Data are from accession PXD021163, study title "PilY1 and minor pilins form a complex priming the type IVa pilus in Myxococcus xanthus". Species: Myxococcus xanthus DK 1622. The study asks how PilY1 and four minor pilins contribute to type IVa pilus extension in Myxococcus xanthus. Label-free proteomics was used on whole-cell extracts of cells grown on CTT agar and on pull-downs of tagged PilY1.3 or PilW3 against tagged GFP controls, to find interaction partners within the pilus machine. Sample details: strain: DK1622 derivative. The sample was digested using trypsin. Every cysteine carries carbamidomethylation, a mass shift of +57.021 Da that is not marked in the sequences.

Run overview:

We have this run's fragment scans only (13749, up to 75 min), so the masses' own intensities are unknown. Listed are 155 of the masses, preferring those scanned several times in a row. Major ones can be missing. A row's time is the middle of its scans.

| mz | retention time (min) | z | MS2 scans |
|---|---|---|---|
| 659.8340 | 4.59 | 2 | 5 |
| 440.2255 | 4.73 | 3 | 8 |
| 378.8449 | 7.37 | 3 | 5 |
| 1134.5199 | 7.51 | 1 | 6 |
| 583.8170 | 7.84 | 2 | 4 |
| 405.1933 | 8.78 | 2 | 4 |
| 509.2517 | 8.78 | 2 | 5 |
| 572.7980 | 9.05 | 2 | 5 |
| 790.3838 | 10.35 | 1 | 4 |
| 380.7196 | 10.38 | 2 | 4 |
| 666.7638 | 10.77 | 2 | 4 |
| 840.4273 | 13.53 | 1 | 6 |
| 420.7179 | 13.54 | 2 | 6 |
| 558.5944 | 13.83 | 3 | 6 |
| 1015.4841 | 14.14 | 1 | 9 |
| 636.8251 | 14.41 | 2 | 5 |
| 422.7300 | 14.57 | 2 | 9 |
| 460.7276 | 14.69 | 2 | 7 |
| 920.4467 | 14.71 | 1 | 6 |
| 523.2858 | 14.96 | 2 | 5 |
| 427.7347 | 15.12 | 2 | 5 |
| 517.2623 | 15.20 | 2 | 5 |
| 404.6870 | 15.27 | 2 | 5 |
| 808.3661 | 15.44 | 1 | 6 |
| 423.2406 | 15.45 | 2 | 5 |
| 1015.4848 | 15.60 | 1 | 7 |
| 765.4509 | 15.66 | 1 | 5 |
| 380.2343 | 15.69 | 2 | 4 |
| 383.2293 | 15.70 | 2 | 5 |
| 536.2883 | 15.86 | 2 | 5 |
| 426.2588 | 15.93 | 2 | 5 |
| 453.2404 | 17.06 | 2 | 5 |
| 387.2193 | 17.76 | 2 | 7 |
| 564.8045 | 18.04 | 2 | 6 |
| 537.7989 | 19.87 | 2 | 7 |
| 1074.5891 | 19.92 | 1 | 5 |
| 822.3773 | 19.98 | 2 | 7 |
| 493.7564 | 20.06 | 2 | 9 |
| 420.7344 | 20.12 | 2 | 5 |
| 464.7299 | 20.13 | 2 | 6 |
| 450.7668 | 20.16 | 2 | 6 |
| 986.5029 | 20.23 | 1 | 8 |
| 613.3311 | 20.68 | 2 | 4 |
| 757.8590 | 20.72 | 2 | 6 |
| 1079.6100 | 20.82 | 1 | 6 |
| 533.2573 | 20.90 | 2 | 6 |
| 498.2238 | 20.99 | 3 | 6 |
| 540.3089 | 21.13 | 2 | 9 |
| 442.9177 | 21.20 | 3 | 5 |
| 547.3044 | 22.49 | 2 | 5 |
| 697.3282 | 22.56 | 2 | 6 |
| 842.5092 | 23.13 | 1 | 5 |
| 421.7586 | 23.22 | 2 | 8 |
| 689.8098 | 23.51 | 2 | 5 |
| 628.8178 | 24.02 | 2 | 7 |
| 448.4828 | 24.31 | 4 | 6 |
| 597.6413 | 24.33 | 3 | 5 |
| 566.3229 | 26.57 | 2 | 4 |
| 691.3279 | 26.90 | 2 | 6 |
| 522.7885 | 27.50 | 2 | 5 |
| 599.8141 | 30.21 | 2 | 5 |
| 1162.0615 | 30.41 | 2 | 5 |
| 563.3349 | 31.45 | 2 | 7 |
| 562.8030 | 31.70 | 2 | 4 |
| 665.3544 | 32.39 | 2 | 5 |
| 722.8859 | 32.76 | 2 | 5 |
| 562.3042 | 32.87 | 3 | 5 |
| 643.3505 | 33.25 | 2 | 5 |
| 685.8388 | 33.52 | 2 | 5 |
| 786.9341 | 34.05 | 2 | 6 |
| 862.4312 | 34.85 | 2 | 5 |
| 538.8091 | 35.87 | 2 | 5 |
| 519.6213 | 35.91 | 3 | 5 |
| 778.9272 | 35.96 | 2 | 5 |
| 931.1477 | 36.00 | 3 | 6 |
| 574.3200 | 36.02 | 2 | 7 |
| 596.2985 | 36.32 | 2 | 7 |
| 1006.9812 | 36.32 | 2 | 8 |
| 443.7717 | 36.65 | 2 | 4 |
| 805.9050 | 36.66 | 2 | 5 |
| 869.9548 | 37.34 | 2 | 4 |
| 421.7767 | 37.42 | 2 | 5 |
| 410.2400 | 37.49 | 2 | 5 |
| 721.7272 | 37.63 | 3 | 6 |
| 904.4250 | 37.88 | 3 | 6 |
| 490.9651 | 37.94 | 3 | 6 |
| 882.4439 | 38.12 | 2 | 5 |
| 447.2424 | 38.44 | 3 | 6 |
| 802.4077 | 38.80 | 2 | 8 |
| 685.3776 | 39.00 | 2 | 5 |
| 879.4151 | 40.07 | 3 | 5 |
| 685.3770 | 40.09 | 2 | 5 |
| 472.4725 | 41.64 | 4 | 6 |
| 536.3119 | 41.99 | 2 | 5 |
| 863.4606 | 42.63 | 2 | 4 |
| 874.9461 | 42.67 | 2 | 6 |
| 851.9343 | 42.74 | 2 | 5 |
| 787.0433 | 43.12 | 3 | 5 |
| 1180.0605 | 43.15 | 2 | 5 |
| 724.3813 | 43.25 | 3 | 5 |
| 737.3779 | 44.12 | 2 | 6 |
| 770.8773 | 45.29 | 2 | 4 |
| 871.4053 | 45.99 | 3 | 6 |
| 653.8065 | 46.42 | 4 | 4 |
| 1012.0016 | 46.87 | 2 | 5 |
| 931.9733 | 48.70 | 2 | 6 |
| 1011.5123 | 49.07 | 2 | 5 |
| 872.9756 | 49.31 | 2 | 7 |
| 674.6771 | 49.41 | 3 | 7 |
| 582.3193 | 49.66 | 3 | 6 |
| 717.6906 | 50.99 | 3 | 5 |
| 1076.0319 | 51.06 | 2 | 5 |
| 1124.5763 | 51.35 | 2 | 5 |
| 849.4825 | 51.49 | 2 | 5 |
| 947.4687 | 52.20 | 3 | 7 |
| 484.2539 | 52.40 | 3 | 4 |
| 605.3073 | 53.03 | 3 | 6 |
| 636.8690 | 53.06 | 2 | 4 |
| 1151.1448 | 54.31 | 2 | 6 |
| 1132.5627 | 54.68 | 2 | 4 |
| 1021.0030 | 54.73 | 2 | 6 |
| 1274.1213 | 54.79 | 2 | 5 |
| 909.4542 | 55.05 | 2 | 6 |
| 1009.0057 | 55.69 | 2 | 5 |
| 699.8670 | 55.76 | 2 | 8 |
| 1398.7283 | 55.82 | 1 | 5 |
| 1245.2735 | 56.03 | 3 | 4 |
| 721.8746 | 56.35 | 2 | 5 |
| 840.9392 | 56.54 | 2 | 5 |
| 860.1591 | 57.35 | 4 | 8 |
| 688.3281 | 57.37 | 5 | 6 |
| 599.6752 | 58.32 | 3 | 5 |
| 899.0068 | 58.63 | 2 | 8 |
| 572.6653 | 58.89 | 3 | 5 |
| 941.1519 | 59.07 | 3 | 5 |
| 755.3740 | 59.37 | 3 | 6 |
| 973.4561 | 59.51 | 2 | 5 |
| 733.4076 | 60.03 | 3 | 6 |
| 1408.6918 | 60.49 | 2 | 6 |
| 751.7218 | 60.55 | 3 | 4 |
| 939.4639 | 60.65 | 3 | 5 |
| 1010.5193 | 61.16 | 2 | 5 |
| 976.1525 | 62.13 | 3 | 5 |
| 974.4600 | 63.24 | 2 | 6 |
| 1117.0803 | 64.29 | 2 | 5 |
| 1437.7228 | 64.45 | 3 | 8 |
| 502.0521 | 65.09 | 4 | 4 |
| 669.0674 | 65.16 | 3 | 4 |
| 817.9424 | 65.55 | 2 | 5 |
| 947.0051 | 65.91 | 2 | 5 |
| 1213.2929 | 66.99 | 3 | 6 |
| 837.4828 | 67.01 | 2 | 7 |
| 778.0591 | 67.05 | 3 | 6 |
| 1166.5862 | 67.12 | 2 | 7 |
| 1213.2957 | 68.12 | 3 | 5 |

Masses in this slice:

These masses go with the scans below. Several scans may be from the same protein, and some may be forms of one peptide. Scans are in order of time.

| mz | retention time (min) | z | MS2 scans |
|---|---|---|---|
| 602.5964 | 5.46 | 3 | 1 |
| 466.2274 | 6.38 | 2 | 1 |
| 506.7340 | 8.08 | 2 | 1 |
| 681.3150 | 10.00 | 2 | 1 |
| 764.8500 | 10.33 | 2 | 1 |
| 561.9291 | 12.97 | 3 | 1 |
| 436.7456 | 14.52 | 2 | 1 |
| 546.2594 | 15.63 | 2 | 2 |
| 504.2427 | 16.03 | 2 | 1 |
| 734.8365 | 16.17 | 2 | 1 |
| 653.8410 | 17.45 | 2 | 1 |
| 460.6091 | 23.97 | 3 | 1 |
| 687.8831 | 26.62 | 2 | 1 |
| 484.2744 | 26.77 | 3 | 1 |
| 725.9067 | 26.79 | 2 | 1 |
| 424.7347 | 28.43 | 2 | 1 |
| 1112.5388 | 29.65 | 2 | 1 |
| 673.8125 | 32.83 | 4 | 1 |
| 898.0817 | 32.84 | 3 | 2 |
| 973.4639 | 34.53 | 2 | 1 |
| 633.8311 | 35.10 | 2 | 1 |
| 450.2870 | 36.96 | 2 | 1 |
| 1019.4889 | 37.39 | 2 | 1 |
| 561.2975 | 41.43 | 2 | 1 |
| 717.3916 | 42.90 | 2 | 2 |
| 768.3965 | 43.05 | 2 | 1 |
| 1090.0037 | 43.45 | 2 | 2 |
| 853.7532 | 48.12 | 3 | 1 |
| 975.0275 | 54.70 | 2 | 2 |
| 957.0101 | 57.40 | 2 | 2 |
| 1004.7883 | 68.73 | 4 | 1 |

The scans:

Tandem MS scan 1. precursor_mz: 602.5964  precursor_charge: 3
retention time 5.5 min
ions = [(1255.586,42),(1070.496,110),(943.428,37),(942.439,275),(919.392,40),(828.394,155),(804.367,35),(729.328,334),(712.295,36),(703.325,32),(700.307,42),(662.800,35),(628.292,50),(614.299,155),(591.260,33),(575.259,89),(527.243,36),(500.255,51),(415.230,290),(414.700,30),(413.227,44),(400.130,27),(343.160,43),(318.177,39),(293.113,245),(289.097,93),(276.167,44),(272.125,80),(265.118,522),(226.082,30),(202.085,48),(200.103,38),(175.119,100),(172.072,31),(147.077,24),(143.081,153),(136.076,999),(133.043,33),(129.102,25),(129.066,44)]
What it could be:
#1 YENGSGGAQNVDNSHTR (98%)
Source protein: Alginate export domain-containing protein (MXAN_3830, Q1D5R1)
Annotated peaks: 175.119 -> y1; 276.167 -> y2; 413.227 -> y3; 500.255 -> y4; 614.299 -> y5; 729.328 -> y6; 828.394 -> y7; 414.700 -> y7^2; 942.439 -> y8; 1070.496 -> y9; 1255.586 -> y12; 628.292 -> y12^2; 293.113 -> b2; 712.295 -> y6-NH3; 527.243 -> y9-NH3^2; 591.260 -> y11-NH3^2; 662.800 -> y13-H2O^2; 265.118 -> a2; 129.066 -> int. GA; 172.072 -> int. NG; 200.103 -> int. AQ; 136.076 -> Imm-Y

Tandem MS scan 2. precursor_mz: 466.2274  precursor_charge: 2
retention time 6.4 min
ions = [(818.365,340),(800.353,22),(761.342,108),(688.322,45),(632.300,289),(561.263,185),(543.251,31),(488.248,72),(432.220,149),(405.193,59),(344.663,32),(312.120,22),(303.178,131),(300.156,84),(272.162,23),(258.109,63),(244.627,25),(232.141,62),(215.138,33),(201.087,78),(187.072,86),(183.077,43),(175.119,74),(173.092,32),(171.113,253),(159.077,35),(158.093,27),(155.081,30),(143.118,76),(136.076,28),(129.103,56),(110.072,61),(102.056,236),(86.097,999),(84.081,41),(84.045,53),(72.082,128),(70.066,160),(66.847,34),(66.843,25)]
What it could be:
#1 LGEAEEAGR (99%)
Source protein: Sec-independent protein translocase protein TatC (tatC, Q1CZY2)
Annotated peaks: 175.119 -> y1; 232.141 -> y2; 303.178 -> y3; 432.220 -> y4; 561.263 -> y5; 632.300 -> y6; 761.342 -> y7; 818.365 -> y8; 171.113 -> b2; 300.156 -> b3; 158.093 -> y1-NH3; 543.251 -> y5-H2O; 800.353 -> y8-H2O; 143.118 -> a2; 272.162 -> a3; 159.077 -> int. GE-CO; 173.092 -> int. EA-CO; 183.077 -> int. EA-H2O; 187.072 -> int. GE; 201.087 -> int. EA; 258.109 -> int. GEA; 84.045 -> Imm-E-H2O; 86.097 -> Imm-L/I; 102.056 -> Imm-E

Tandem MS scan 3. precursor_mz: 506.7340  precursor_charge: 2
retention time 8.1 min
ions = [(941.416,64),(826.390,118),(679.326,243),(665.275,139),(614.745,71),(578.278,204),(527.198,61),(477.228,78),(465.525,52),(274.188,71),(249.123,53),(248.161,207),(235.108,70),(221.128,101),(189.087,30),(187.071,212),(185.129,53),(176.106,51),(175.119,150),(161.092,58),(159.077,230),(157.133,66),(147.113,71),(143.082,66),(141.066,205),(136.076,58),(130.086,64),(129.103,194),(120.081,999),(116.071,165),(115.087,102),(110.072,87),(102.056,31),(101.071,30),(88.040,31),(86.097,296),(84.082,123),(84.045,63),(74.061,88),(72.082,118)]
What it could be:
#1 ADFTTNDTK (99%)
Source protein: PorV/PorQ family protein (MXAN_1424, Q1DCE2)
Annotated peaks: 147.113 -> y1; 248.161 -> y2; 477.228 -> y4; 578.278 -> y5; 679.326 -> y6; 826.390 -> y7; 941.416 -> y8; 187.071 -> b2; 129.103 -> y1-H2O; 130.086 -> y1-NH3; 159.077 -> a2; 221.128 -> int. FT-CO; 249.123 -> int. FT; 74.061 -> Imm-T; 84.082 -> Imm-K-NH3; 88.040 -> Imm-D; 120.081 -> Imm-F

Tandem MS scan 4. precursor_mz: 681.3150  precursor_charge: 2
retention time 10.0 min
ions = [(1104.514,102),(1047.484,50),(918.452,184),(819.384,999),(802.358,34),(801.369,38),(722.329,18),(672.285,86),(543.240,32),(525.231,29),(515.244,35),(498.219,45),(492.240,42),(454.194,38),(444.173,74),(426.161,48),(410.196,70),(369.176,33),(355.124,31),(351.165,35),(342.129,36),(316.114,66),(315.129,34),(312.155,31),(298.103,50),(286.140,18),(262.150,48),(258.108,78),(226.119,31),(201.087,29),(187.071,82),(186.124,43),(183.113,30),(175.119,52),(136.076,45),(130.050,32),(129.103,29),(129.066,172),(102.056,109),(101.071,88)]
What it could be:
#1 GAEGEVPTETESR (99%)
Source protein: Uncharacterized protein (MXAN_0103, Q1DG37)
Annotated peaks: 175.119 -> y1; 262.150 -> y2; 492.240 -> y4; 722.329 -> y6; 819.384 -> y7; 410.196 -> y7^2; 918.452 -> y8; 1047.484 -> y9; 1104.514 -> y10; 129.066 -> b2; 258.108 -> b3; 315.129 -> b4; 444.173 -> b5; 543.240 -> b6; 801.369 -> y7-H2O; 802.358 -> y7-NH3; 515.244 -> y9-H2O^2; 426.161 -> b5-H2O; 525.231 -> b6-H2O; 101.071 -> a2; 187.071 -> int. EG; 201.087 -> int. AE; 286.140 -> int. GEV; 298.103 -> int. EGE-H2O; 316.114 -> int. EGE; 102.056 -> Imm-E

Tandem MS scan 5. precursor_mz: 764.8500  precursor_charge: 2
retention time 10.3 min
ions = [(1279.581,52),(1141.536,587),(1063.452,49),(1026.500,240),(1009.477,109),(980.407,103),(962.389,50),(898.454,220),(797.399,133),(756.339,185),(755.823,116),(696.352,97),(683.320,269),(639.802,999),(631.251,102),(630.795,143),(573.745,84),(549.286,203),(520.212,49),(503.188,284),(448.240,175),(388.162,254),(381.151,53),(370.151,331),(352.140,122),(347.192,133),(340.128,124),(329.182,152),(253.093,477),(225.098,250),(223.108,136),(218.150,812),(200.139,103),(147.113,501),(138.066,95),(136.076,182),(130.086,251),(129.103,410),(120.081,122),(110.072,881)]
What it could be:
#1 YSHDQTTFTTEAK (99%)
Source protein: Conserved domain protein (MXAN_0751, Q1DEA6)
Annotated peaks: 147.113 -> y1; 218.150 -> y2; 347.192 -> y3; 448.240 -> y4; 549.286 -> y5; 696.352 -> y6; 797.399 -> y7; 898.454 -> y8; 1026.500 -> y9; 1141.536 -> y10; 639.802 -> y11^2; 683.320 -> y12^2; 388.162 -> b3; 503.188 -> b4; 631.251 -> b5; 980.407 -> b8; 129.103 -> y1-H2O; 130.086 -> y1-NH3; 200.139 -> y2-H2O; 329.182 -> y3-H2O; 1009.477 -> y9-NH3; 630.795 -> y11-H2O^2; 370.151 -> b3-H2O; 962.389 -> b8-H2O; 1063.452 -> b9-H2O; 223.108 -> a2; 756.339 -> precursor-NH3^2; 225.098 -> int. SH; 253.093 -> int. HD; 340.128 -> int. SHD; 381.151 -> int. HDQ; 110.072 -> Imm-H; 120.081 -> Imm-F; 136.076 -> Imm-Y

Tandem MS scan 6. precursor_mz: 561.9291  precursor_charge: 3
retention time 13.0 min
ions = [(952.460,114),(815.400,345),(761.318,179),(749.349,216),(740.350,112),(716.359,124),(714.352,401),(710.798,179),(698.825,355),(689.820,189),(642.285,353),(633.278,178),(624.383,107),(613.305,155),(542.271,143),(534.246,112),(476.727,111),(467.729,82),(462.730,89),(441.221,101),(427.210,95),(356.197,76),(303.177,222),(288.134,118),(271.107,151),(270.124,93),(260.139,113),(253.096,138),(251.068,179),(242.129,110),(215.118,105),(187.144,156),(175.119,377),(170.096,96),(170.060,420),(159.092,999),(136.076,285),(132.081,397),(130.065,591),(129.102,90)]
What it could be:
#1 WTLSEDHTTATHER (99%)
Source protein: Dehydrogenase, glucose/sorbosone family (MXAN_6745, Q1CXL1)
Annotated peaks: 175.119 -> y1; 441.221 -> y3; 542.271 -> y4; 613.305 -> y5; 714.352 -> y6; 815.400 -> y7; 952.460 -> y8; 534.246 -> y9^2; 642.285 -> y11^2; 698.825 -> y12^2; 749.349 -> y13^2; 288.134 -> b2; 467.729 -> y8-H2O^2; 633.278 -> y11-H2O^2; 689.820 -> y12-H2O^2; 740.350 -> y13-H2O^2; 270.124 -> b2-H2O; 260.139 -> a2; 159.092 -> Imm-W

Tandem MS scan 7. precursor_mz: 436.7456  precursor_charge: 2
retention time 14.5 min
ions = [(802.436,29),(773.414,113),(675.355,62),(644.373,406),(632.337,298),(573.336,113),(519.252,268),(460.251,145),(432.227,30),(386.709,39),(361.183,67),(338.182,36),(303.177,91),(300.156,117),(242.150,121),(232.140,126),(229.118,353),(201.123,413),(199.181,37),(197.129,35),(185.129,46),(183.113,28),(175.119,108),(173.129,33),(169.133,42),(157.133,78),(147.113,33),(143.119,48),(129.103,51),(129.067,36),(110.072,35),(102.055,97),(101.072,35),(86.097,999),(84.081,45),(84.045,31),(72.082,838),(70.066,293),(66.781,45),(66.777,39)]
What it could be:
#1 VEALVEGR (99%)
Source protein: Conserved domain protein (MXAN_0751, Q1DEA6)
Annotated peaks: 175.119 -> y1; 232.140 -> y2; 361.183 -> y3; 460.251 -> y4; 573.336 -> y5; 644.373 -> y6; 773.414 -> y7; 229.118 -> b2; 300.156 -> b3; 201.123 -> a2; 157.133 -> int. AL-CO; 185.129 -> int. AL; 72.082 -> Imm-V; 84.045 -> Imm-E-H2O; 86.097 -> Imm-L/I; 102.055 -> Imm-E

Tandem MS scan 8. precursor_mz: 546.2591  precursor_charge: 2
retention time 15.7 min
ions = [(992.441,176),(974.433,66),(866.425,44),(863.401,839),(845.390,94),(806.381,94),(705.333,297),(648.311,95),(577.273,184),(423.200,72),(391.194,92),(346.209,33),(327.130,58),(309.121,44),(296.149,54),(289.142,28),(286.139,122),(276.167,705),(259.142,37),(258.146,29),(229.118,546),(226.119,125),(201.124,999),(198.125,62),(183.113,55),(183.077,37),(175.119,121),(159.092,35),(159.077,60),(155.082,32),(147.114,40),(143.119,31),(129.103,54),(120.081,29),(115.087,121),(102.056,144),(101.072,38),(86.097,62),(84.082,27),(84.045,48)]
What it could be:
#1 VEGTGAWDTR (99%)
Source protein: PorV/PorQ family protein (MXAN_1424, Q1DCE2)
Annotated peaks: 175.119 -> y1; 276.167 -> y2; 391.194 -> y3; 577.273 -> y4; 648.311 -> y5; 705.333 -> y6; 806.381 -> y7; 863.401 -> y8; 992.441 -> y9; 229.118 -> b2; 286.139 -> b3; 259.142 -> y2-NH3; 845.390 -> y8-H2O; 423.200 -> y8-H2O^2; 974.433 -> y9-H2O; 201.124 -> a2; 258.146 -> a3; 159.077 -> int. GT; 84.045 -> Imm-E-H2O; 102.056 -> Imm-E; 159.092 -> Imm-W

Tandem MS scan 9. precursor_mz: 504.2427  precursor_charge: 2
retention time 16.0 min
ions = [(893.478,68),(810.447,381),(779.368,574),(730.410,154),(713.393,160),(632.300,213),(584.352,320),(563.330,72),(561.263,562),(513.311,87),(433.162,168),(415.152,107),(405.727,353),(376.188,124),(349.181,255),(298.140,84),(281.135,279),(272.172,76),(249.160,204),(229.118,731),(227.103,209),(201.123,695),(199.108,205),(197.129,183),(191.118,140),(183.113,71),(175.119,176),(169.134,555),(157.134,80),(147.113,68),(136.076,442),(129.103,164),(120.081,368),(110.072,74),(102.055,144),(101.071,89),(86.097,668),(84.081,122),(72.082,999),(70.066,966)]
What it could be:
#1 VEFAPDSSR (99%)
Source protein: Dehydrogenase, glucose/sorbosone family (MXAN_6745, Q1CXL1)
Annotated peaks: 175.119 -> y1; 349.181 -> y3; 561.263 -> y5; 281.135 -> y5^2; 632.300 -> y6; 779.368 -> y7; 229.118 -> b2; 376.188 -> b3; 201.123 -> a2; 70.066 -> Imm-P; 72.082 -> Imm-V; 102.055 -> Imm-E; 120.081 -> Imm-F

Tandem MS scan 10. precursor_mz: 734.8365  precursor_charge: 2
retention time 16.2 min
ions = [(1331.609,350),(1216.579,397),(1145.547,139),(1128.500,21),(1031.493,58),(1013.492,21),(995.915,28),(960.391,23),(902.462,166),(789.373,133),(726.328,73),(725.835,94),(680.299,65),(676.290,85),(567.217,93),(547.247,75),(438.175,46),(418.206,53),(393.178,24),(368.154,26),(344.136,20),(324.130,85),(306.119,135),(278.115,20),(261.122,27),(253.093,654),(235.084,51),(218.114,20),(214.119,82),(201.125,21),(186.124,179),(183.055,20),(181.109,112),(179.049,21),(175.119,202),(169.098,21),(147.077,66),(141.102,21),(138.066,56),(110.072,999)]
What it could be:
#1 HDANELLEENER (99%)
Source protein: Signal peptidase I (lepB, Q1D6M0)
Annotated peaks: 175.119 -> y1; 418.206 -> y3; 547.247 -> y4; 676.290 -> y5; 789.373 -> y6; 902.462 -> y7; 1031.493 -> y8; 1145.547 -> y9; 1216.579 -> y10; 1331.609 -> y11; 253.093 -> b2; 324.130 -> b3; 438.175 -> b4; 567.217 -> b5; 680.299 -> b6; 1013.492 -> y8-H2O; 235.084 -> b2-H2O; 306.119 -> b3-H2O; 725.835 -> precursor-H2O^2; 726.328 -> precursor-NH3^2; 110.072 -> Imm-H

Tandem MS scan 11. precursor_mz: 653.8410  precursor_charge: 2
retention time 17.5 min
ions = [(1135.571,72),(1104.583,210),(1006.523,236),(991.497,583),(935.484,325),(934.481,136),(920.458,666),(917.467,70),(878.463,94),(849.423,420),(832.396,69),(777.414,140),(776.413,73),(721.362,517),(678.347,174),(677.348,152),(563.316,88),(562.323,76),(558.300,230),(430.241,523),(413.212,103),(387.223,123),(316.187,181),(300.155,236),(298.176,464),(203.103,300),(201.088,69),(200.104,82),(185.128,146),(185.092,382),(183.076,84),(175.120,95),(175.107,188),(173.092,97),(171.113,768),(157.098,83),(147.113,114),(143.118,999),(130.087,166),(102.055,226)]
What it could be:
#1 TTLAAQYQPSAR (99%)
Source protein: Transporter (MXAN_6976, Q1CWY2)
Annotated peaks: 175.120 -> y1; 430.241 -> y4; 558.300 -> y5; 721.362 -> y6; 849.423 -> y7; 920.458 -> y8; 991.497 -> y9; 1104.583 -> y10; 203.103 -> b2; 316.187 -> b3; 387.223 -> b4; 413.212 -> y4-NH3; 832.396 -> y7-NH3; 185.092 -> b2-H2O; 298.176 -> b3-H2O; 175.107 -> a2; 185.128 -> int. LA; 200.104 -> int. AQ

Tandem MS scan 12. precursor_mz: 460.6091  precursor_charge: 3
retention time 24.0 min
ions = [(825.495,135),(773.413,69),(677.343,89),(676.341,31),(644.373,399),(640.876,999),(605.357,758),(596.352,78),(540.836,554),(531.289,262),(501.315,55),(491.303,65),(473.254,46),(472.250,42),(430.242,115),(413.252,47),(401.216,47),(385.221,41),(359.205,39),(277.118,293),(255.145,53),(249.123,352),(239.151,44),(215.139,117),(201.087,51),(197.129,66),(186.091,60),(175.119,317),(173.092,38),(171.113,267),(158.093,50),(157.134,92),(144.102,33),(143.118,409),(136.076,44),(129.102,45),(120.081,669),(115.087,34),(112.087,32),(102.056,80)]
What it could be:
#1 VAEVRPQVGGLVR (99%)
Source protein: Efflux transporter, HAE1 family, MFP subunit (MXAN_0091, Q1DG49)
Annotated peaks: 175.119 -> y1; 501.315 -> y5; 825.495 -> y8; 413.252 -> y8^2; 491.303 -> y9^2; 540.836 -> y10^2; 605.357 -> y11^2; 640.876 -> y12^2; 171.113 -> b2; 158.093 -> y1-NH3; 596.352 -> y11-H2O^2; 143.118 -> a2; 173.092 -> int. AE-CO; 201.087 -> int. AE; 385.221 -> int. EVR; 102.056 -> Imm-E; 112.087 -> Imm-R-NH3

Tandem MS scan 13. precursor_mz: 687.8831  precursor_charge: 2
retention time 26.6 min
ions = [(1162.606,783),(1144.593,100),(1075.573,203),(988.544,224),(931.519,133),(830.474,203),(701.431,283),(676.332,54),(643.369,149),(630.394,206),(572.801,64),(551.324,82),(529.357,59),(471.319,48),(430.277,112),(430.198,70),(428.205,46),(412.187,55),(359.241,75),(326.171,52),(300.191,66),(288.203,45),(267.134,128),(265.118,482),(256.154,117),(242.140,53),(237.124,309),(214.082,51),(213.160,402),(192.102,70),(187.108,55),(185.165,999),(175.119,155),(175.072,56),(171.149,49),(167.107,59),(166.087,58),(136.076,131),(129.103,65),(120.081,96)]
What it could be:
#1 LVSSGTEATVAAIR (99%)
Source protein: Glutamate-1-semialdehyde 2,1-aminomutase (hemL, Q1DFA7)
Annotated peaks: 175.119 -> y1; 288.203 -> y2; 359.241 -> y3; 430.277 -> y4; 630.394 -> y6; 701.431 -> y7; 830.474 -> y8; 931.519 -> y9; 988.544 -> y10; 1075.573 -> y11; 1162.606 -> y12; 213.160 -> b2; 300.191 -> b3; 1144.593 -> y12-H2O; 572.801 -> y12-H2O^2; 185.165 -> a2; 175.072 -> int. SS; 187.108 -> int. VS

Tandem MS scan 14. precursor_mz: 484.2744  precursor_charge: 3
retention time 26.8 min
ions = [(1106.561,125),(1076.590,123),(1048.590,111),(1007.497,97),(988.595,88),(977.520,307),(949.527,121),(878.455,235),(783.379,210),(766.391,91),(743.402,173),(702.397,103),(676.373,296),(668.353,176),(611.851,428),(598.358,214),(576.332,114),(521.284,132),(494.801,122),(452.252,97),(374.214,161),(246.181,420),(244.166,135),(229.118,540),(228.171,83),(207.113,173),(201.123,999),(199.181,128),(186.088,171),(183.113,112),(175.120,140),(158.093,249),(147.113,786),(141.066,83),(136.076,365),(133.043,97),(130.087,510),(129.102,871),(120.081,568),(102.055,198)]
What it could be:
#1 VEAYGGRPYLVVK (99%)
Source protein: Prepilin-type N-terminal cleavage/methylation domain protein (MXAN_1367, Q1DCJ9)
Annotated peaks: 147.113 -> y1; 246.181 -> y2; 988.595 -> y9; 494.801 -> y9^2; 576.332 -> y10^2; 611.851 -> y11^2; 676.373 -> y12^2; 229.118 -> b2; 1106.561 -> b10; 129.102 -> y1-H2O; 130.087 -> y1-NH3; 228.171 -> y2-H2O; 201.123 -> a2; 102.055 -> Imm-E; 136.076 -> Imm-Y

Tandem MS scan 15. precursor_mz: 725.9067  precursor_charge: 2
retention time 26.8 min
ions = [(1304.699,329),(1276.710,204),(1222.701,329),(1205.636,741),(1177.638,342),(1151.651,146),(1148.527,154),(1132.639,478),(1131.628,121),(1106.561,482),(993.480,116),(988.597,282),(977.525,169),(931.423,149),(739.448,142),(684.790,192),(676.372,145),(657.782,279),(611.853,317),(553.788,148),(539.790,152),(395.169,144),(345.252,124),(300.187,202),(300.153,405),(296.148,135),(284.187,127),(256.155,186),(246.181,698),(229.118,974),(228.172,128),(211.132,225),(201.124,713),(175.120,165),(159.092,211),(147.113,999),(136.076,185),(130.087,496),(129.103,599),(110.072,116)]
Same neutral mass as scan 14, in a different charge state and at about the same time. Shared peaks include scan 14's b2, b10, y1, y2, y9, y11^2 and y12^2.
What it could be:
#1 VEAYGGRPYLVVK (99%)
Source protein: Prepilin-type N-terminal cleavage/methylation domain protein (MXAN_1367, Q1DCJ9)
Annotated peaks: 147.113 -> y1; 246.181 -> y2; 345.252 -> y3; 988.597 -> y9; 1151.651 -> y10; 1222.701 -> y11; 611.853 -> y11^2; 676.372 -> y12^2; 229.118 -> b2; 300.153 -> b3; 993.480 -> b9; 1106.561 -> b10; 553.788 -> b10^2; 1205.636 -> b11; 1304.699 -> b12; 129.103 -> y1-H2O; 130.087 -> y1-NH3; 228.172 -> y2-H2O; 201.124 -> a2; 1177.638 -> a11; 1276.710 -> a12; 136.076 -> Imm-Y

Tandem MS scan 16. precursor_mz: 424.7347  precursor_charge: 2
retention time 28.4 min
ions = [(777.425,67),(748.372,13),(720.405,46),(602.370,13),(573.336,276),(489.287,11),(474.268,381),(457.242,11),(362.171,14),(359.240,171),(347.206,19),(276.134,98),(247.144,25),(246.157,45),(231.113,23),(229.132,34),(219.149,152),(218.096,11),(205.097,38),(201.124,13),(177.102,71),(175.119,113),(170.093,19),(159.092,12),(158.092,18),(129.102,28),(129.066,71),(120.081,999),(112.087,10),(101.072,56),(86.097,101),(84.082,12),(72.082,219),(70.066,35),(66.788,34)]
What it could be:
#1 AGFVDIAR (99%)
Source protein: Conserved domain protein (MXAN_0751, Q1DEA6)
Annotated peaks: 175.119 -> y1; 246.157 -> y2; 359.240 -> y3; 474.268 -> y4; 573.336 -> y5; 720.405 -> y6; 777.425 -> y7; 129.066 -> b2; 276.134 -> b3; 158.092 -> y1-NH3; 229.132 -> y2-NH3; 457.242 -> y4-NH3; 101.072 -> a2; 177.102 -> int. GF-CO; 205.097 -> int. GF; 219.149 -> int. FV-CO; 247.144 -> int. FV; 362.171 -> int. FVD; 72.082 -> Imm-V; 86.097 -> Imm-L/I; 112.087 -> Imm-R-NH3; 120.081 -> Imm-F

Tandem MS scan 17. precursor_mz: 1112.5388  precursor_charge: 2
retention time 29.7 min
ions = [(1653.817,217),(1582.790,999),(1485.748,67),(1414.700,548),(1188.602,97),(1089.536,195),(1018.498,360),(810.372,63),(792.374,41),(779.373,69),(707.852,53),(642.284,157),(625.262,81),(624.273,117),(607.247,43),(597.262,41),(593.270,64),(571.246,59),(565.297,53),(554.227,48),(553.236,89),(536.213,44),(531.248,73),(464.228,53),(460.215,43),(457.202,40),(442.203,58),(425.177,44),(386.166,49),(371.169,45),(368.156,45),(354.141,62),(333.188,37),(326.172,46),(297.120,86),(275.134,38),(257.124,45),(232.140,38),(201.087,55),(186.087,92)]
What it could be:
#1 AEGQGQAPAPEVAPAASVEMTGR (99%)
Source protein: Sec-independent protein translocase protein TatC (tatC, Q1CZY2)
Annotated peaks: 232.140 -> y2; 333.188 -> y3; 464.228 -> y4; 593.270 -> y5; 779.373 -> y7; 1018.498 -> y10; 1089.536 -> y11; 1188.602 -> y12; 1414.700 -> y14; 707.852 -> y14^2; 1485.748 -> y15; 1582.790 -> y16; 1653.817 -> y17; 201.087 -> b2; 386.166 -> b4; 571.246 -> b6; 642.284 -> b7; 810.372 -> b9; 368.156 -> b4-H2O; 425.177 -> b5-H2O; 553.236 -> b6-H2O; 624.273 -> b7-H2O; 625.262 -> b7-NH3; 186.087 -> int. GQ; 257.124 -> int. GQA; 326.172 -> int. PEV; 371.169 -> int. GQGQ; 565.297 -> int. PAPEVA

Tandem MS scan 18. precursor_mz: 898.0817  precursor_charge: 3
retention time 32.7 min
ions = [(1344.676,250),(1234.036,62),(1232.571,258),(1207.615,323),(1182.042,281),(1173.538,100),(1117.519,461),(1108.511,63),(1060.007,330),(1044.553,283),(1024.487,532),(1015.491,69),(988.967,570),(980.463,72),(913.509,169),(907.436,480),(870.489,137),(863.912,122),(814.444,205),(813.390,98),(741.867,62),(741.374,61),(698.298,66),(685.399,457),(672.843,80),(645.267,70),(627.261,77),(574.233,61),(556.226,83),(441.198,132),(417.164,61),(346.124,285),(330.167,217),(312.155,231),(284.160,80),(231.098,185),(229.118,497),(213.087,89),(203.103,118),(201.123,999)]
What it could be:
#1 DLTEDAAYSTSGHHYMVEPTLQAR (99%)
Source protein: Alginate export domain-containing protein (MXAN_3830, Q1D5R1)
Annotated peaks: 685.399 -> y6; 814.444 -> y7; 913.509 -> y8; 1044.553 -> y9; 1207.615 -> y10; 1344.676 -> y11; 672.843 -> y11^2; 741.374 -> y12^2; 813.390 -> y14^2; 863.912 -> y15^2; 907.436 -> y16^2; 988.967 -> y17^2; 1024.487 -> y18^2; 1060.007 -> y19^2; 1117.519 -> y20^2; 1182.042 -> y21^2; 1232.571 -> y22^2; 229.118 -> b2; 330.167 -> b3; 574.233 -> b5; 645.267 -> b6; 980.463 -> y17-NH3^2; 1015.491 -> y18-H2O^2; 1108.511 -> y20-H2O^2; 1173.538 -> y21-NH3^2; 312.155 -> b3-H2O; 441.198 -> b4-H2O; 556.226 -> b5-H2O; 627.261 -> b6-H2O; 698.298 -> b7-H2O; 201.123 -> a2; 203.103 -> int. TE-CO; 213.087 -> int. TE-H2O; 231.098 -> int. TE; 346.124 -> int. TED; 417.164 -> int. TEDA

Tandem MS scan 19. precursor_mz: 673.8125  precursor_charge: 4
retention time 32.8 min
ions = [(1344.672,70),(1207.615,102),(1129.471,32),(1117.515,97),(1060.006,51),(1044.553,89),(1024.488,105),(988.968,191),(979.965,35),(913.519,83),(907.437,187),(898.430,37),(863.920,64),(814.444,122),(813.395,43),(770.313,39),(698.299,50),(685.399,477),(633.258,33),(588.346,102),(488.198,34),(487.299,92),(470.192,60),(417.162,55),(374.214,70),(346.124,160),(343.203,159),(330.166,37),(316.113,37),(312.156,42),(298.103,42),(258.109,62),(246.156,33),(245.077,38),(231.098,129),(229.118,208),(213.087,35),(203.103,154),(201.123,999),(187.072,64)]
Same neutral mass as scan 18, in a different charge state and at about the same time. Recurring here: that scan's y11, y14^2, y15^2, y16^2, y17^2, y18^2, y19^2 and y20^2.
What it could be:
#1 DLTEDAAYSTSGHHYMVEPTLQAR (99%)
Source protein: Alginate export domain-containing protein (MXAN_3830, Q1D5R1)
Annotated peaks: 246.156 -> y2; 374.214 -> y3; 487.299 -> y4; 588.346 -> y5; 685.399 -> y6; 343.203 -> y6^2; 814.444 -> y7; 1044.553 -> y9; 1207.615 -> y10; 1344.672 -> y11; 813.395 -> y14^2; 863.920 -> y15^2; 907.437 -> y16^2; 988.968 -> y17^2; 1024.488 -> y18^2; 1060.006 -> y19^2; 1117.515 -> y20^2; 229.118 -> b2; 330.166 -> b3; 898.430 -> y16-H2O^2; 979.965 -> y17-H2O^2; 312.156 -> b3-H2O; 698.299 -> b7-H2O; 201.123 -> a2; 187.072 -> int. DA; 203.103 -> int. TE-CO; 213.087 -> int. TE-H2O; 231.098 -> int. TE; 245.077 -> int. ED; 258.109 -> int. DAA; 298.103 -> int. EDA-H2O; 316.113 -> int. EDA; 346.124 -> int. TED; 417.162 -> int. TEDA

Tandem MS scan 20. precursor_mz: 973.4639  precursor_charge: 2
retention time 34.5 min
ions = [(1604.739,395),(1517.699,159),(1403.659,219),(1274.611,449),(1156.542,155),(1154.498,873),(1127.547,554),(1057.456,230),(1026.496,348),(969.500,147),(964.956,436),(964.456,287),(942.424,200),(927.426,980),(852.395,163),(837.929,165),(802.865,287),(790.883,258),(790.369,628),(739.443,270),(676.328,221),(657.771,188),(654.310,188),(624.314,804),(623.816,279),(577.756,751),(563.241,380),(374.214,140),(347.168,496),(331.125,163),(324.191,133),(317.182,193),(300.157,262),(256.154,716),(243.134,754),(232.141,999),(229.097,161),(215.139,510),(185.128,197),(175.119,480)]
What it could be:
#1 ELVSNEFTVHNITDDGR (99%)
Source protein: Signal peptidase I (lepB, Q1D6M0)
Annotated peaks: 175.119 -> y1; 232.141 -> y2; 347.168 -> y3; 563.241 -> y5; 676.328 -> y6; 790.369 -> y7; 927.426 -> y8; 1026.496 -> y9; 1127.547 -> y10; 1274.611 -> y11; 1403.659 -> y12; 1517.699 -> y13; 1604.739 -> y14; 802.865 -> y14^2; 852.395 -> y15^2; 243.134 -> b2; 324.191 -> b3-H2O; 654.310 -> b6-H2O; 215.139 -> a2; 964.456 -> precursor-H2O^2; 964.956 -> precursor-NH3^2; 331.125 -> int. SNE

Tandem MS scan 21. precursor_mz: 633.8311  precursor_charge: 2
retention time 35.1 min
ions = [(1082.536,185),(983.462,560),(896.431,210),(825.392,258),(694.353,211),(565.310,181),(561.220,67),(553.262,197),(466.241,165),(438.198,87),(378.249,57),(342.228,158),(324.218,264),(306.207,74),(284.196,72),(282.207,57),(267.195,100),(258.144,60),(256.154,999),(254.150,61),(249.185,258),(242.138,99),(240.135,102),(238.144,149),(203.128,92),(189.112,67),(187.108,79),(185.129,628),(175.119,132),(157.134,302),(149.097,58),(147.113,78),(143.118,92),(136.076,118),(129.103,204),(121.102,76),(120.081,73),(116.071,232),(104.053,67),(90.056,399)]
What it could be:
#1 LAVSAMEVGAYR (99%)
Source protein: Conserved domain protein (MXAN_0751, Q1DEA6)
Annotated peaks: 175.119 -> y1; 466.241 -> y4; 565.310 -> y5; 694.353 -> y6; 825.392 -> y7; 896.431 -> y8; 983.462 -> y9; 1082.536 -> y10; 185.129 -> b2; 284.196 -> b3; 157.134 -> a2; 187.108 -> int. VS; 240.135 -> int. AVS-H2O; 258.144 -> int. AVS; 104.053 -> Imm-M; 136.076 -> Imm-Y

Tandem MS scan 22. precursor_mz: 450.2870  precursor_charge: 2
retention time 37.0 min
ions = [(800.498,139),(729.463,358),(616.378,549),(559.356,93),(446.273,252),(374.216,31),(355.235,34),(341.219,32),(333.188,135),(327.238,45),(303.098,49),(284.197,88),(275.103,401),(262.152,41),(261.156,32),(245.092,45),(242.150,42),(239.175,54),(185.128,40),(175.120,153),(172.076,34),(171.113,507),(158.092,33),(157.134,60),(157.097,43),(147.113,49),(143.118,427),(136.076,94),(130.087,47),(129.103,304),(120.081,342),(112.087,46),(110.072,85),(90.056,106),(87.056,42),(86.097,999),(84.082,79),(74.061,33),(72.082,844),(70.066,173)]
What it could be:
#1 VALGLLASR (99%)
Source protein: Thiamine-monophosphate kinase (thiL, Q1CXQ9)
Annotated peaks: 175.120 -> y1; 262.152 -> y2; 333.188 -> y3; 446.273 -> y4; 559.356 -> y5; 616.378 -> y6; 729.463 -> y7; 800.498 -> y8; 171.113 -> b2; 284.197 -> b3; 341.219 -> b4; 158.092 -> y1-NH3; 143.118 -> a2; 157.134 -> int. AL-CO; 185.128 -> int. AL; 242.150 -> int. ALG; 355.235 -> int. ALGL; 72.082 -> Imm-V; 86.097 -> Imm-L/I; 112.087 -> Imm-R-NH3

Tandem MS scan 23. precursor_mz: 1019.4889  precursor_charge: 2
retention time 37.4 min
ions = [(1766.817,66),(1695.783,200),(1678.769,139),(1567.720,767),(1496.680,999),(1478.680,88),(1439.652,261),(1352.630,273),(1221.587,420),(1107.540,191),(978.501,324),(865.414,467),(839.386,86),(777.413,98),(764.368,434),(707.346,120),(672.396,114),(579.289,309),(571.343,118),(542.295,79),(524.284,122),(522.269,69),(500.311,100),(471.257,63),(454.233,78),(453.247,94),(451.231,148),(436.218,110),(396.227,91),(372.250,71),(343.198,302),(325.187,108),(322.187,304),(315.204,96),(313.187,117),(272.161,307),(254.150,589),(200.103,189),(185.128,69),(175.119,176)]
What it could be:
#1 GTLAQAGSMNELTGQGAEFR (99%)
Source protein: ABC transporter, ATP-binding protein (MXAN_3208, Q1D7G4)
Annotated peaks: 175.119 -> y1; 322.187 -> y2; 451.231 -> y3; 522.269 -> y4; 579.289 -> y5; 707.346 -> y6; 764.368 -> y7; 865.414 -> y8; 978.501 -> y9; 1107.540 -> y10; 1221.587 -> y11; 1352.630 -> y12; 1439.652 -> y13; 1496.680 -> y14; 1567.720 -> y15; 1695.783 -> y16; 1766.817 -> y17; 272.161 -> b3; 343.198 -> b4; 471.257 -> b5; 542.295 -> b6; 1478.680 -> y14-H2O; 839.386 -> y16-H2O^2; 254.150 -> b3-H2O; 325.187 -> b4-H2O; 453.247 -> b5-H2O; 454.233 -> b5-NH3; 524.284 -> b6-H2O; 315.204 -> a4; 185.128 -> int. LA; 200.103 -> int. AQ; 313.187 -> int. LAQ

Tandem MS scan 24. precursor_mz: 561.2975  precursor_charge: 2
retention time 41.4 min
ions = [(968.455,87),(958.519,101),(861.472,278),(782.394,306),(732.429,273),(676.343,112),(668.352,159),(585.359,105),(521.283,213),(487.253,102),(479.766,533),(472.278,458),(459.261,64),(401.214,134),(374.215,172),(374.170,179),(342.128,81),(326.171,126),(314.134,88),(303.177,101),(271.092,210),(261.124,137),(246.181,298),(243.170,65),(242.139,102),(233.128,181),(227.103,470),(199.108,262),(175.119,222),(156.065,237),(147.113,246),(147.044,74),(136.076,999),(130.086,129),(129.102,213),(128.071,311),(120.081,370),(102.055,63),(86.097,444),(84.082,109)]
What it could be:
#1 YPEFLPEVK (99%)
Source protein: Cyclase/dehydrase (MXAN_4454, Q1D3Z8)
Annotated peaks: 147.113 -> y1; 246.181 -> y2; 472.278 -> y4; 585.359 -> y5; 732.429 -> y6; 861.472 -> y7; 958.519 -> y8; 479.766 -> y8^2; 261.124 -> b2; 129.102 -> y1-H2O; 130.086 -> y1-NH3; 233.128 -> a2; 199.108 -> int. PE-CO; 227.103 -> int. PE; 326.171 -> int. PEV; 374.170 -> int. PEF; 487.253 -> int. PEFL; 84.082 -> Imm-K-NH3; 86.097 -> Imm-L/I; 102.055 -> Imm-E; 120.081 -> Imm-F; 136.076 -> Imm-Y

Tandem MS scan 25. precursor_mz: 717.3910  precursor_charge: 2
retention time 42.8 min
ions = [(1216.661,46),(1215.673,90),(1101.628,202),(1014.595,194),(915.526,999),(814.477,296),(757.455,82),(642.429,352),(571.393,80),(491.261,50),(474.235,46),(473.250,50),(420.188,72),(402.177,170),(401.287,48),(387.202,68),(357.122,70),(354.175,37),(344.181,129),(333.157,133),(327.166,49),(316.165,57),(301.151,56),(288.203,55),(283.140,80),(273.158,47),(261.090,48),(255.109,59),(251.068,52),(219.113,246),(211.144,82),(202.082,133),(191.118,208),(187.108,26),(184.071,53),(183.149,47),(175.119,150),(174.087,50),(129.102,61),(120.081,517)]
What it could be:
#1 FANSVTGDAGLILR (99%)
Source protein: PorV/PorQ family protein (MXAN_1424, Q1DCE2)
Annotated peaks: 175.119 -> y1; 288.203 -> y2; 401.287 -> y3; 571.393 -> y5; 642.429 -> y6; 757.455 -> y7; 814.477 -> y8; 915.526 -> y9; 1014.595 -> y10; 1101.628 -> y11; 1215.673 -> y12; 219.113 -> b2; 333.157 -> b3; 420.188 -> b4; 402.177 -> b4-H2O; 191.118 -> a2; 174.087 -> int. NS-CO; 184.071 -> int. NS-H2O; 187.108 -> int. SV; 202.082 -> int. NS; 283.140 -> int. NSV-H2O; 301.151 -> int. NSV; 120.081 -> Imm-F

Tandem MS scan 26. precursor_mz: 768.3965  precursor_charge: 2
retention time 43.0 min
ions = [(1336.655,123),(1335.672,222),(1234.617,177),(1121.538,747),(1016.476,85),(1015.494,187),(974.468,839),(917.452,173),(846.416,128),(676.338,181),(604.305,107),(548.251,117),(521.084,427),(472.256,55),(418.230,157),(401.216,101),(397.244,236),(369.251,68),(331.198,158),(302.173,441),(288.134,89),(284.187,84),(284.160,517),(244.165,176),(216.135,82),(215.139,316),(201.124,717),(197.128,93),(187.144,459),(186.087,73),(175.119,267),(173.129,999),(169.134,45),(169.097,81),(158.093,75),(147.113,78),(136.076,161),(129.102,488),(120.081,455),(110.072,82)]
What it could be:
#1 TVTLFGANQWSSPK (99%)
Source protein: Conserved domain protein (MXAN_0751, Q1DEA6)
Annotated peaks: 147.113 -> y1; 244.165 -> y2; 331.198 -> y3; 418.230 -> y4; 604.305 -> y5; 846.416 -> y7; 917.452 -> y8; 974.468 -> y9; 1121.538 -> y10; 1234.617 -> y11; 1335.672 -> y12; 201.124 -> b2; 302.173 -> b3; 129.102 -> y1-H2O; 284.160 -> b3-H2O; 397.244 -> b4-H2O; 173.129 -> a2; 158.093 -> int. AN-CO; 186.087 -> int. AN; 187.144 -> int. TL-CO; 197.128 -> int. TL-H2O; 215.139 -> int. TL; 120.081 -> Imm-F

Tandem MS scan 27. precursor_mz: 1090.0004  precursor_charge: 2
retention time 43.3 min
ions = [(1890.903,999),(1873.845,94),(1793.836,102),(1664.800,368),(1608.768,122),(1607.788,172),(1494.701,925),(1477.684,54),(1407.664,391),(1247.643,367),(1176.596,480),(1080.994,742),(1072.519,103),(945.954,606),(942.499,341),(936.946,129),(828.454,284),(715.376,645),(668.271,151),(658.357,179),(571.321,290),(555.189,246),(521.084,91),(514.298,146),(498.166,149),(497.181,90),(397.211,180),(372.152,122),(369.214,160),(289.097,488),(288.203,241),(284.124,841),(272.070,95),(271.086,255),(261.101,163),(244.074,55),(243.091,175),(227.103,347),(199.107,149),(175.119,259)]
What it could be:
#1 QCPEGLSCASFNLGSGPEIR (99%)
Source protein: Uncharacterized protein (MXAN_0103, Q1DG37)
Annotated peaks: 175.119 -> y1; 288.203 -> y2; 514.298 -> y4; 571.321 -> y5; 658.357 -> y6; 715.376 -> y7; 828.454 -> y8; 942.499 -> y9; 1176.596 -> y11; 1247.643 -> y12; 1407.664 -> y13; 1494.701 -> y14; 1607.788 -> y15; 1664.800 -> y16; 1793.836 -> y17; 1890.903 -> y18; 945.954 -> y18^2; 289.097 -> b2; 1477.684 -> y14-NH3; 936.946 -> y18-H2O^2; 271.086 -> b2-H2O; 272.070 -> b2-NH3; 497.181 -> b4-H2O; 498.166 -> b4-NH3; 555.189 -> b5-NH3; 668.271 -> b6-NH3; 261.101 -> a2; 1080.994 -> precursor-H2O^2; 199.107 -> int. PE-CO; 227.103 -> int. PE; 284.124 -> int. PEG; 397.211 -> int. PEGL

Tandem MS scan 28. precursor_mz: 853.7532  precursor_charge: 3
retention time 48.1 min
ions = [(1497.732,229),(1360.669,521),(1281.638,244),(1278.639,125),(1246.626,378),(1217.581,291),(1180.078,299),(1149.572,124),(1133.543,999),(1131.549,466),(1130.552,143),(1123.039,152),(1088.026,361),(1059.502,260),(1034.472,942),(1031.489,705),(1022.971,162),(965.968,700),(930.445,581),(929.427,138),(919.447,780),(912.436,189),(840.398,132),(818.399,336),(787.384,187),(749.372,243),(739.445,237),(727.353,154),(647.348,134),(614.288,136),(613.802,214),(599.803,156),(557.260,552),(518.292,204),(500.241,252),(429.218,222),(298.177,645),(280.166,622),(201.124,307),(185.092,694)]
What it could be:
#1 LSPSLMAGFSAHNIVDTGNEELTR (99%)
Source protein: PorV/PorQ family protein (MXAN_1424, Q1DCE2)
Annotated peaks: 518.292 -> y4; 647.348 -> y5; 818.399 -> y7; 919.447 -> y8; 1034.472 -> y9; 1133.543 -> y10; 1246.626 -> y11; 1360.669 -> y12; 1497.732 -> y13; 749.372 -> y13^2; 930.445 -> y17^2; 965.968 -> y18^2; 1031.489 -> y19^2; 1088.026 -> y20^2; 1131.549 -> y21^2; 1180.078 -> y22^2; 201.124 -> b2; 298.177 -> b3; 1022.971 -> y19-NH3^2; 1123.039 -> y21-NH3^2; 280.166 -> b3-H2O; 185.092 -> int. SP; 429.218 -> int. PSLM

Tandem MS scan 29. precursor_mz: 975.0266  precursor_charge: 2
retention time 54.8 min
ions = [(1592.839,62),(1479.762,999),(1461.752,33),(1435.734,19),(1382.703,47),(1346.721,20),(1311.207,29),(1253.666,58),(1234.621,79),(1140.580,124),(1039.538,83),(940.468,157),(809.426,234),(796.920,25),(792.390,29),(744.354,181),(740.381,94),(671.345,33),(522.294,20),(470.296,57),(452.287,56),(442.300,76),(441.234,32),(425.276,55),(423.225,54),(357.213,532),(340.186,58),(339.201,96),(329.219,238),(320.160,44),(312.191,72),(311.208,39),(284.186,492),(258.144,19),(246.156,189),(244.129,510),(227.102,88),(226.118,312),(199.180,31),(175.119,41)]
What it could be:
#1 GSVIIPELTVMPHITDAR (99%)
Source protein: ABC transporter, ATP-binding protein (MXAN_3208, Q1D7G4)
Annotated peaks: 175.119 -> y1; 246.156 -> y2; 809.426 -> y7; 940.468 -> y8; 1039.538 -> y9; 1140.580 -> y10; 1253.666 -> y11; 1382.703 -> y12; 1479.762 -> y13; 740.381 -> y13^2; 1592.839 -> y14; 796.920 -> y14^2; 244.129 -> b3; 357.213 -> b4; 470.296 -> b5; 1461.752 -> y13-H2O; 226.118 -> b3-H2O; 339.201 -> b4-H2O; 452.287 -> b5-H2O; 329.219 -> a4; 442.300 -> a5; 227.102 -> int. PE; 340.186 -> int. IPE; 441.234 -> int. PELT; 671.345 -> int. PELTVM

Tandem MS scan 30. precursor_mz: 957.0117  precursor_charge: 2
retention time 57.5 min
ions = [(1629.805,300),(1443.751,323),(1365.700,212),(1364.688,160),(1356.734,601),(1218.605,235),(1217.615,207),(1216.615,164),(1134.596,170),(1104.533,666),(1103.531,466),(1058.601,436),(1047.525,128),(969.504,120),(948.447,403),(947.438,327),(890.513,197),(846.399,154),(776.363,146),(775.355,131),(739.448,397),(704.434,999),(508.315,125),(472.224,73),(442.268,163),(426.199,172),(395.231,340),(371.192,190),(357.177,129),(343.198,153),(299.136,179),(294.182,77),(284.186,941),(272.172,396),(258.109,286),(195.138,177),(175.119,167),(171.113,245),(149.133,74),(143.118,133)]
What it could be:
#1 VAEGLSPSNPAWPVITFK (99%)
Source protein: Conserved domain protein (MXAN_0751, Q1DEA6)
Annotated peaks: 294.182 -> y2; 395.231 -> y3; 508.315 -> y4; 704.434 -> y6; 890.513 -> y7; 1058.601 -> y9; 1356.734 -> y12; 1443.751 -> y13; 171.113 -> b2; 357.177 -> b4; 143.118 -> a2; 258.109 -> int. AEG; 299.136 -> int. PSN; 371.192 -> int. AEGL
Probable second peptide in the scan: LDMGMFLGVTAGSTEEPR [z=2] - 175.119 -> y1; 272.172 -> y2; 775.355 -> y7; 846.399 -> y8; 947.438 -> y9; 1103.531 -> y11; 1216.615 -> y12

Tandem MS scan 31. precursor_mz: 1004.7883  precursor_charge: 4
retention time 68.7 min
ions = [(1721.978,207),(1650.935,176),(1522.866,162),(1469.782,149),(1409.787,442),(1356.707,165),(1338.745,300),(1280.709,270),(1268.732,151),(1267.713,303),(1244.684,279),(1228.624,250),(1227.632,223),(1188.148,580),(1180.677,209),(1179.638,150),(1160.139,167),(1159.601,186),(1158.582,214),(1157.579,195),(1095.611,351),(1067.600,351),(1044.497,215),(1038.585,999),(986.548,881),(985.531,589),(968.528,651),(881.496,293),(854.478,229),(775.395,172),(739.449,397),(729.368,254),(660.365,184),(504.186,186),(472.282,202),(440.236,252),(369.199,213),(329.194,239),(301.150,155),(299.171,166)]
What it could be:
#1 AMVNQMGLQAITQAALGQNPGTVAQIAASLVSGGTLLAHGR (90%)
Annotated peaks: 369.199 -> y3; 440.236 -> y4; 881.496 -> y9; 968.528 -> y10; 1067.600 -> y11; 1180.677 -> y12; 1267.713 -> y13; 1338.745 -> y14; 1409.787 -> y15; 1522.866 -> y16; 1650.935 -> y17; 1721.978 -> y18; 660.365 -> y21^3; 1038.585 -> y22^2; 1095.611 -> y23^2; 1188.148 -> y25^2; 1244.684 -> y26^2; 1044.497 -> b10; 1157.579 -> b11; 1179.638 -> y25-NH3^2; 299.171 -> int. GLQ; 301.150 -> int. TQA; 1158.582 -> b11 13C

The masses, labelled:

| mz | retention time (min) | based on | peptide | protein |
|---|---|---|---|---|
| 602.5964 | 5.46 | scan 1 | YENGSGGAQNVDNSHTR | Alginate export domain-containing protein (Q1D5R1) |
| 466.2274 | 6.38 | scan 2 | LGEAEEAGR | tatC |
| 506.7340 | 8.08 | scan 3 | ADFTTNDTK | PorV/PorQ family protein (Q1DCE2) |
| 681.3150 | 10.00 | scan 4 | GAEGEVPTETESR | Uncharacterized protein (Q1DG37) |
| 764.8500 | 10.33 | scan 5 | YSHDQTTFTTEAK | Conserved domain protein (Q1DEA6) |
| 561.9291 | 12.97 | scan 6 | WTLSEDHTTATHER | Dehydrogenase, glucose/sorbosone family (Q1CXL1) |
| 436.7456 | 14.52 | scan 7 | VEALVEGR | Conserved domain protein (Q1DEA6) |
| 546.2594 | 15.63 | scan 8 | VEGTGAWDTR | PorV/PorQ family protein (Q1DCE2) |
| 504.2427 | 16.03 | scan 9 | VEFAPDSSR | Dehydrogenase, glucose/sorbosone family (Q1CXL1) |
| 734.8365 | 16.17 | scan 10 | HDANELLEENER | lepB |
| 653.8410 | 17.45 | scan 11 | TTLAAQYQPSAR | Transporter (Q1CWY2) |
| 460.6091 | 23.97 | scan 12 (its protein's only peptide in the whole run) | VAEVRPQVGGLVR | Efflux transporter, HAE1 family, MFP subunit (Q1DG49) (rests on one peptide) |
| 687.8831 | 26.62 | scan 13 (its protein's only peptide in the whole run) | LVSSGTEATVAAIR | hemL (rests on one peptide) |
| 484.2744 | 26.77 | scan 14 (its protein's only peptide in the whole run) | VEAYGGRPYLVVK | Prepilin-type N-terminal cleavage/methylation domain protein (Q1DCJ9) (rests on one peptide) |
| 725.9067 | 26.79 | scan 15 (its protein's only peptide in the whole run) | VEAYGGRPYLVVK | Prepilin-type N-terminal cleavage/methylation domain protein (Q1DCJ9) (rests on one peptide) |
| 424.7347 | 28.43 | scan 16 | AGFVDIAR | Conserved domain protein (Q1DEA6) |
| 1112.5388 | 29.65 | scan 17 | AEGQGQAPAPEVAPAASVEMTGR | tatC |
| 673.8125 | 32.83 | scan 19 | DLTEDAAYSTSGHHYMVEPTLQAR | Alginate export domain-containing protein (Q1D5R1) |
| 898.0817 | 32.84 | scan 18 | DLTEDAAYSTSGHHYMVEPTLQAR | Alginate export domain-containing protein (Q1D5R1) |
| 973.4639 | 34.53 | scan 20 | ELVSNEFTVHNITDDGR | lepB |
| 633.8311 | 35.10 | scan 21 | LAVSAMEVGAYR | Conserved domain protein (Q1DEA6) |
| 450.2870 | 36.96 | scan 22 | VALGLLASR | thiL |
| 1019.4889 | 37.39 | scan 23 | GTLAQAGSMNELTGQGAEFR | ABC transporter, ATP-binding protein (Q1D7G4) |
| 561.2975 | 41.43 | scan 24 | YPEFLPEVK | Cyclase/dehydrase (Q1D3Z8) |
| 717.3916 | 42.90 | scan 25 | FANSVTGDAGLILR | PorV/PorQ family protein (Q1DCE2) |
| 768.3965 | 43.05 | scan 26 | TVTLFGANQWSSPK | Conserved domain protein (Q1DEA6) |
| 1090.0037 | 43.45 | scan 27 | QCPEGLSCASFNLGSGPEIR | Uncharacterized protein (Q1DG37) |
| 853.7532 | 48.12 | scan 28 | LSPSLMAGFSAHNIVDTGNEELTR | PorV/PorQ family protein (Q1DCE2) |
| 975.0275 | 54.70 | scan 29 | GSVIIPELTVMPHITDAR | ABC transporter, ATP-binding protein (Q1D7G4) |
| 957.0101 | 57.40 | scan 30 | VAEGLSPSNPAWPVITFK | Conserved domain protein (Q1DEA6) |
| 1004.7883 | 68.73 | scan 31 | AMVNQMGLQAITQAALGQNPGTVAQIAASLVSGGTLLAHGR | - |

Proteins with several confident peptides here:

- Scans 1, 18 and 19: 2 peptides of Alginate export domain-containing protein (MXAN_3830, Q1D5R1). These scans cover residues 161-184 and 254-270 of its 325 residues.
- Scans 2 and 17: 2 peptides of Sec-independent protein translocase protein TatC (tatC, Q1CZY2). These scans cover residues 161-169 and 180-202 of its 401 residues.
- Scans 3, 8, 25 and 28: 4 peptides of PorV/PorQ family protein (MXAN_1424, Q1DCE2). These scans cover residues 65-74, 144-181 and 202-210 of its 282 residues.
- Scans 4 and 27: 2 peptides of Uncharacterized protein (MXAN_0103, Q1DG37). These scans cover residues 73-85 and 104-123 of its 156 residues.
- Scans 5, 7, 16, 21, 26 and 30: 6 peptides of Conserved domain protein (MXAN_0751, Q1DEA6). These scans cover residues 144-155, 217-250, 462-474 and 570-583 of its 726 residues.
- Scans 6 and 9: 2 peptides of Dehydrogenase, glucose/sorbosone family (MXAN_6745, Q1CXL1). These scans cover residues 142-155 and 328-336 of its 387 residues.
- Scans 10 and 20: 2 peptides of Signal peptidase I (lepB, Q1D6M0). These scans cover residues 106-117 and 292-308 of its 418 residues.
- Scans 23 and 29: 2 peptides of ABC transporter, ATP-binding protein (MXAN_3208, Q1D7G4). These scans cover residues 208-227 and 233-250 of its 302 residues.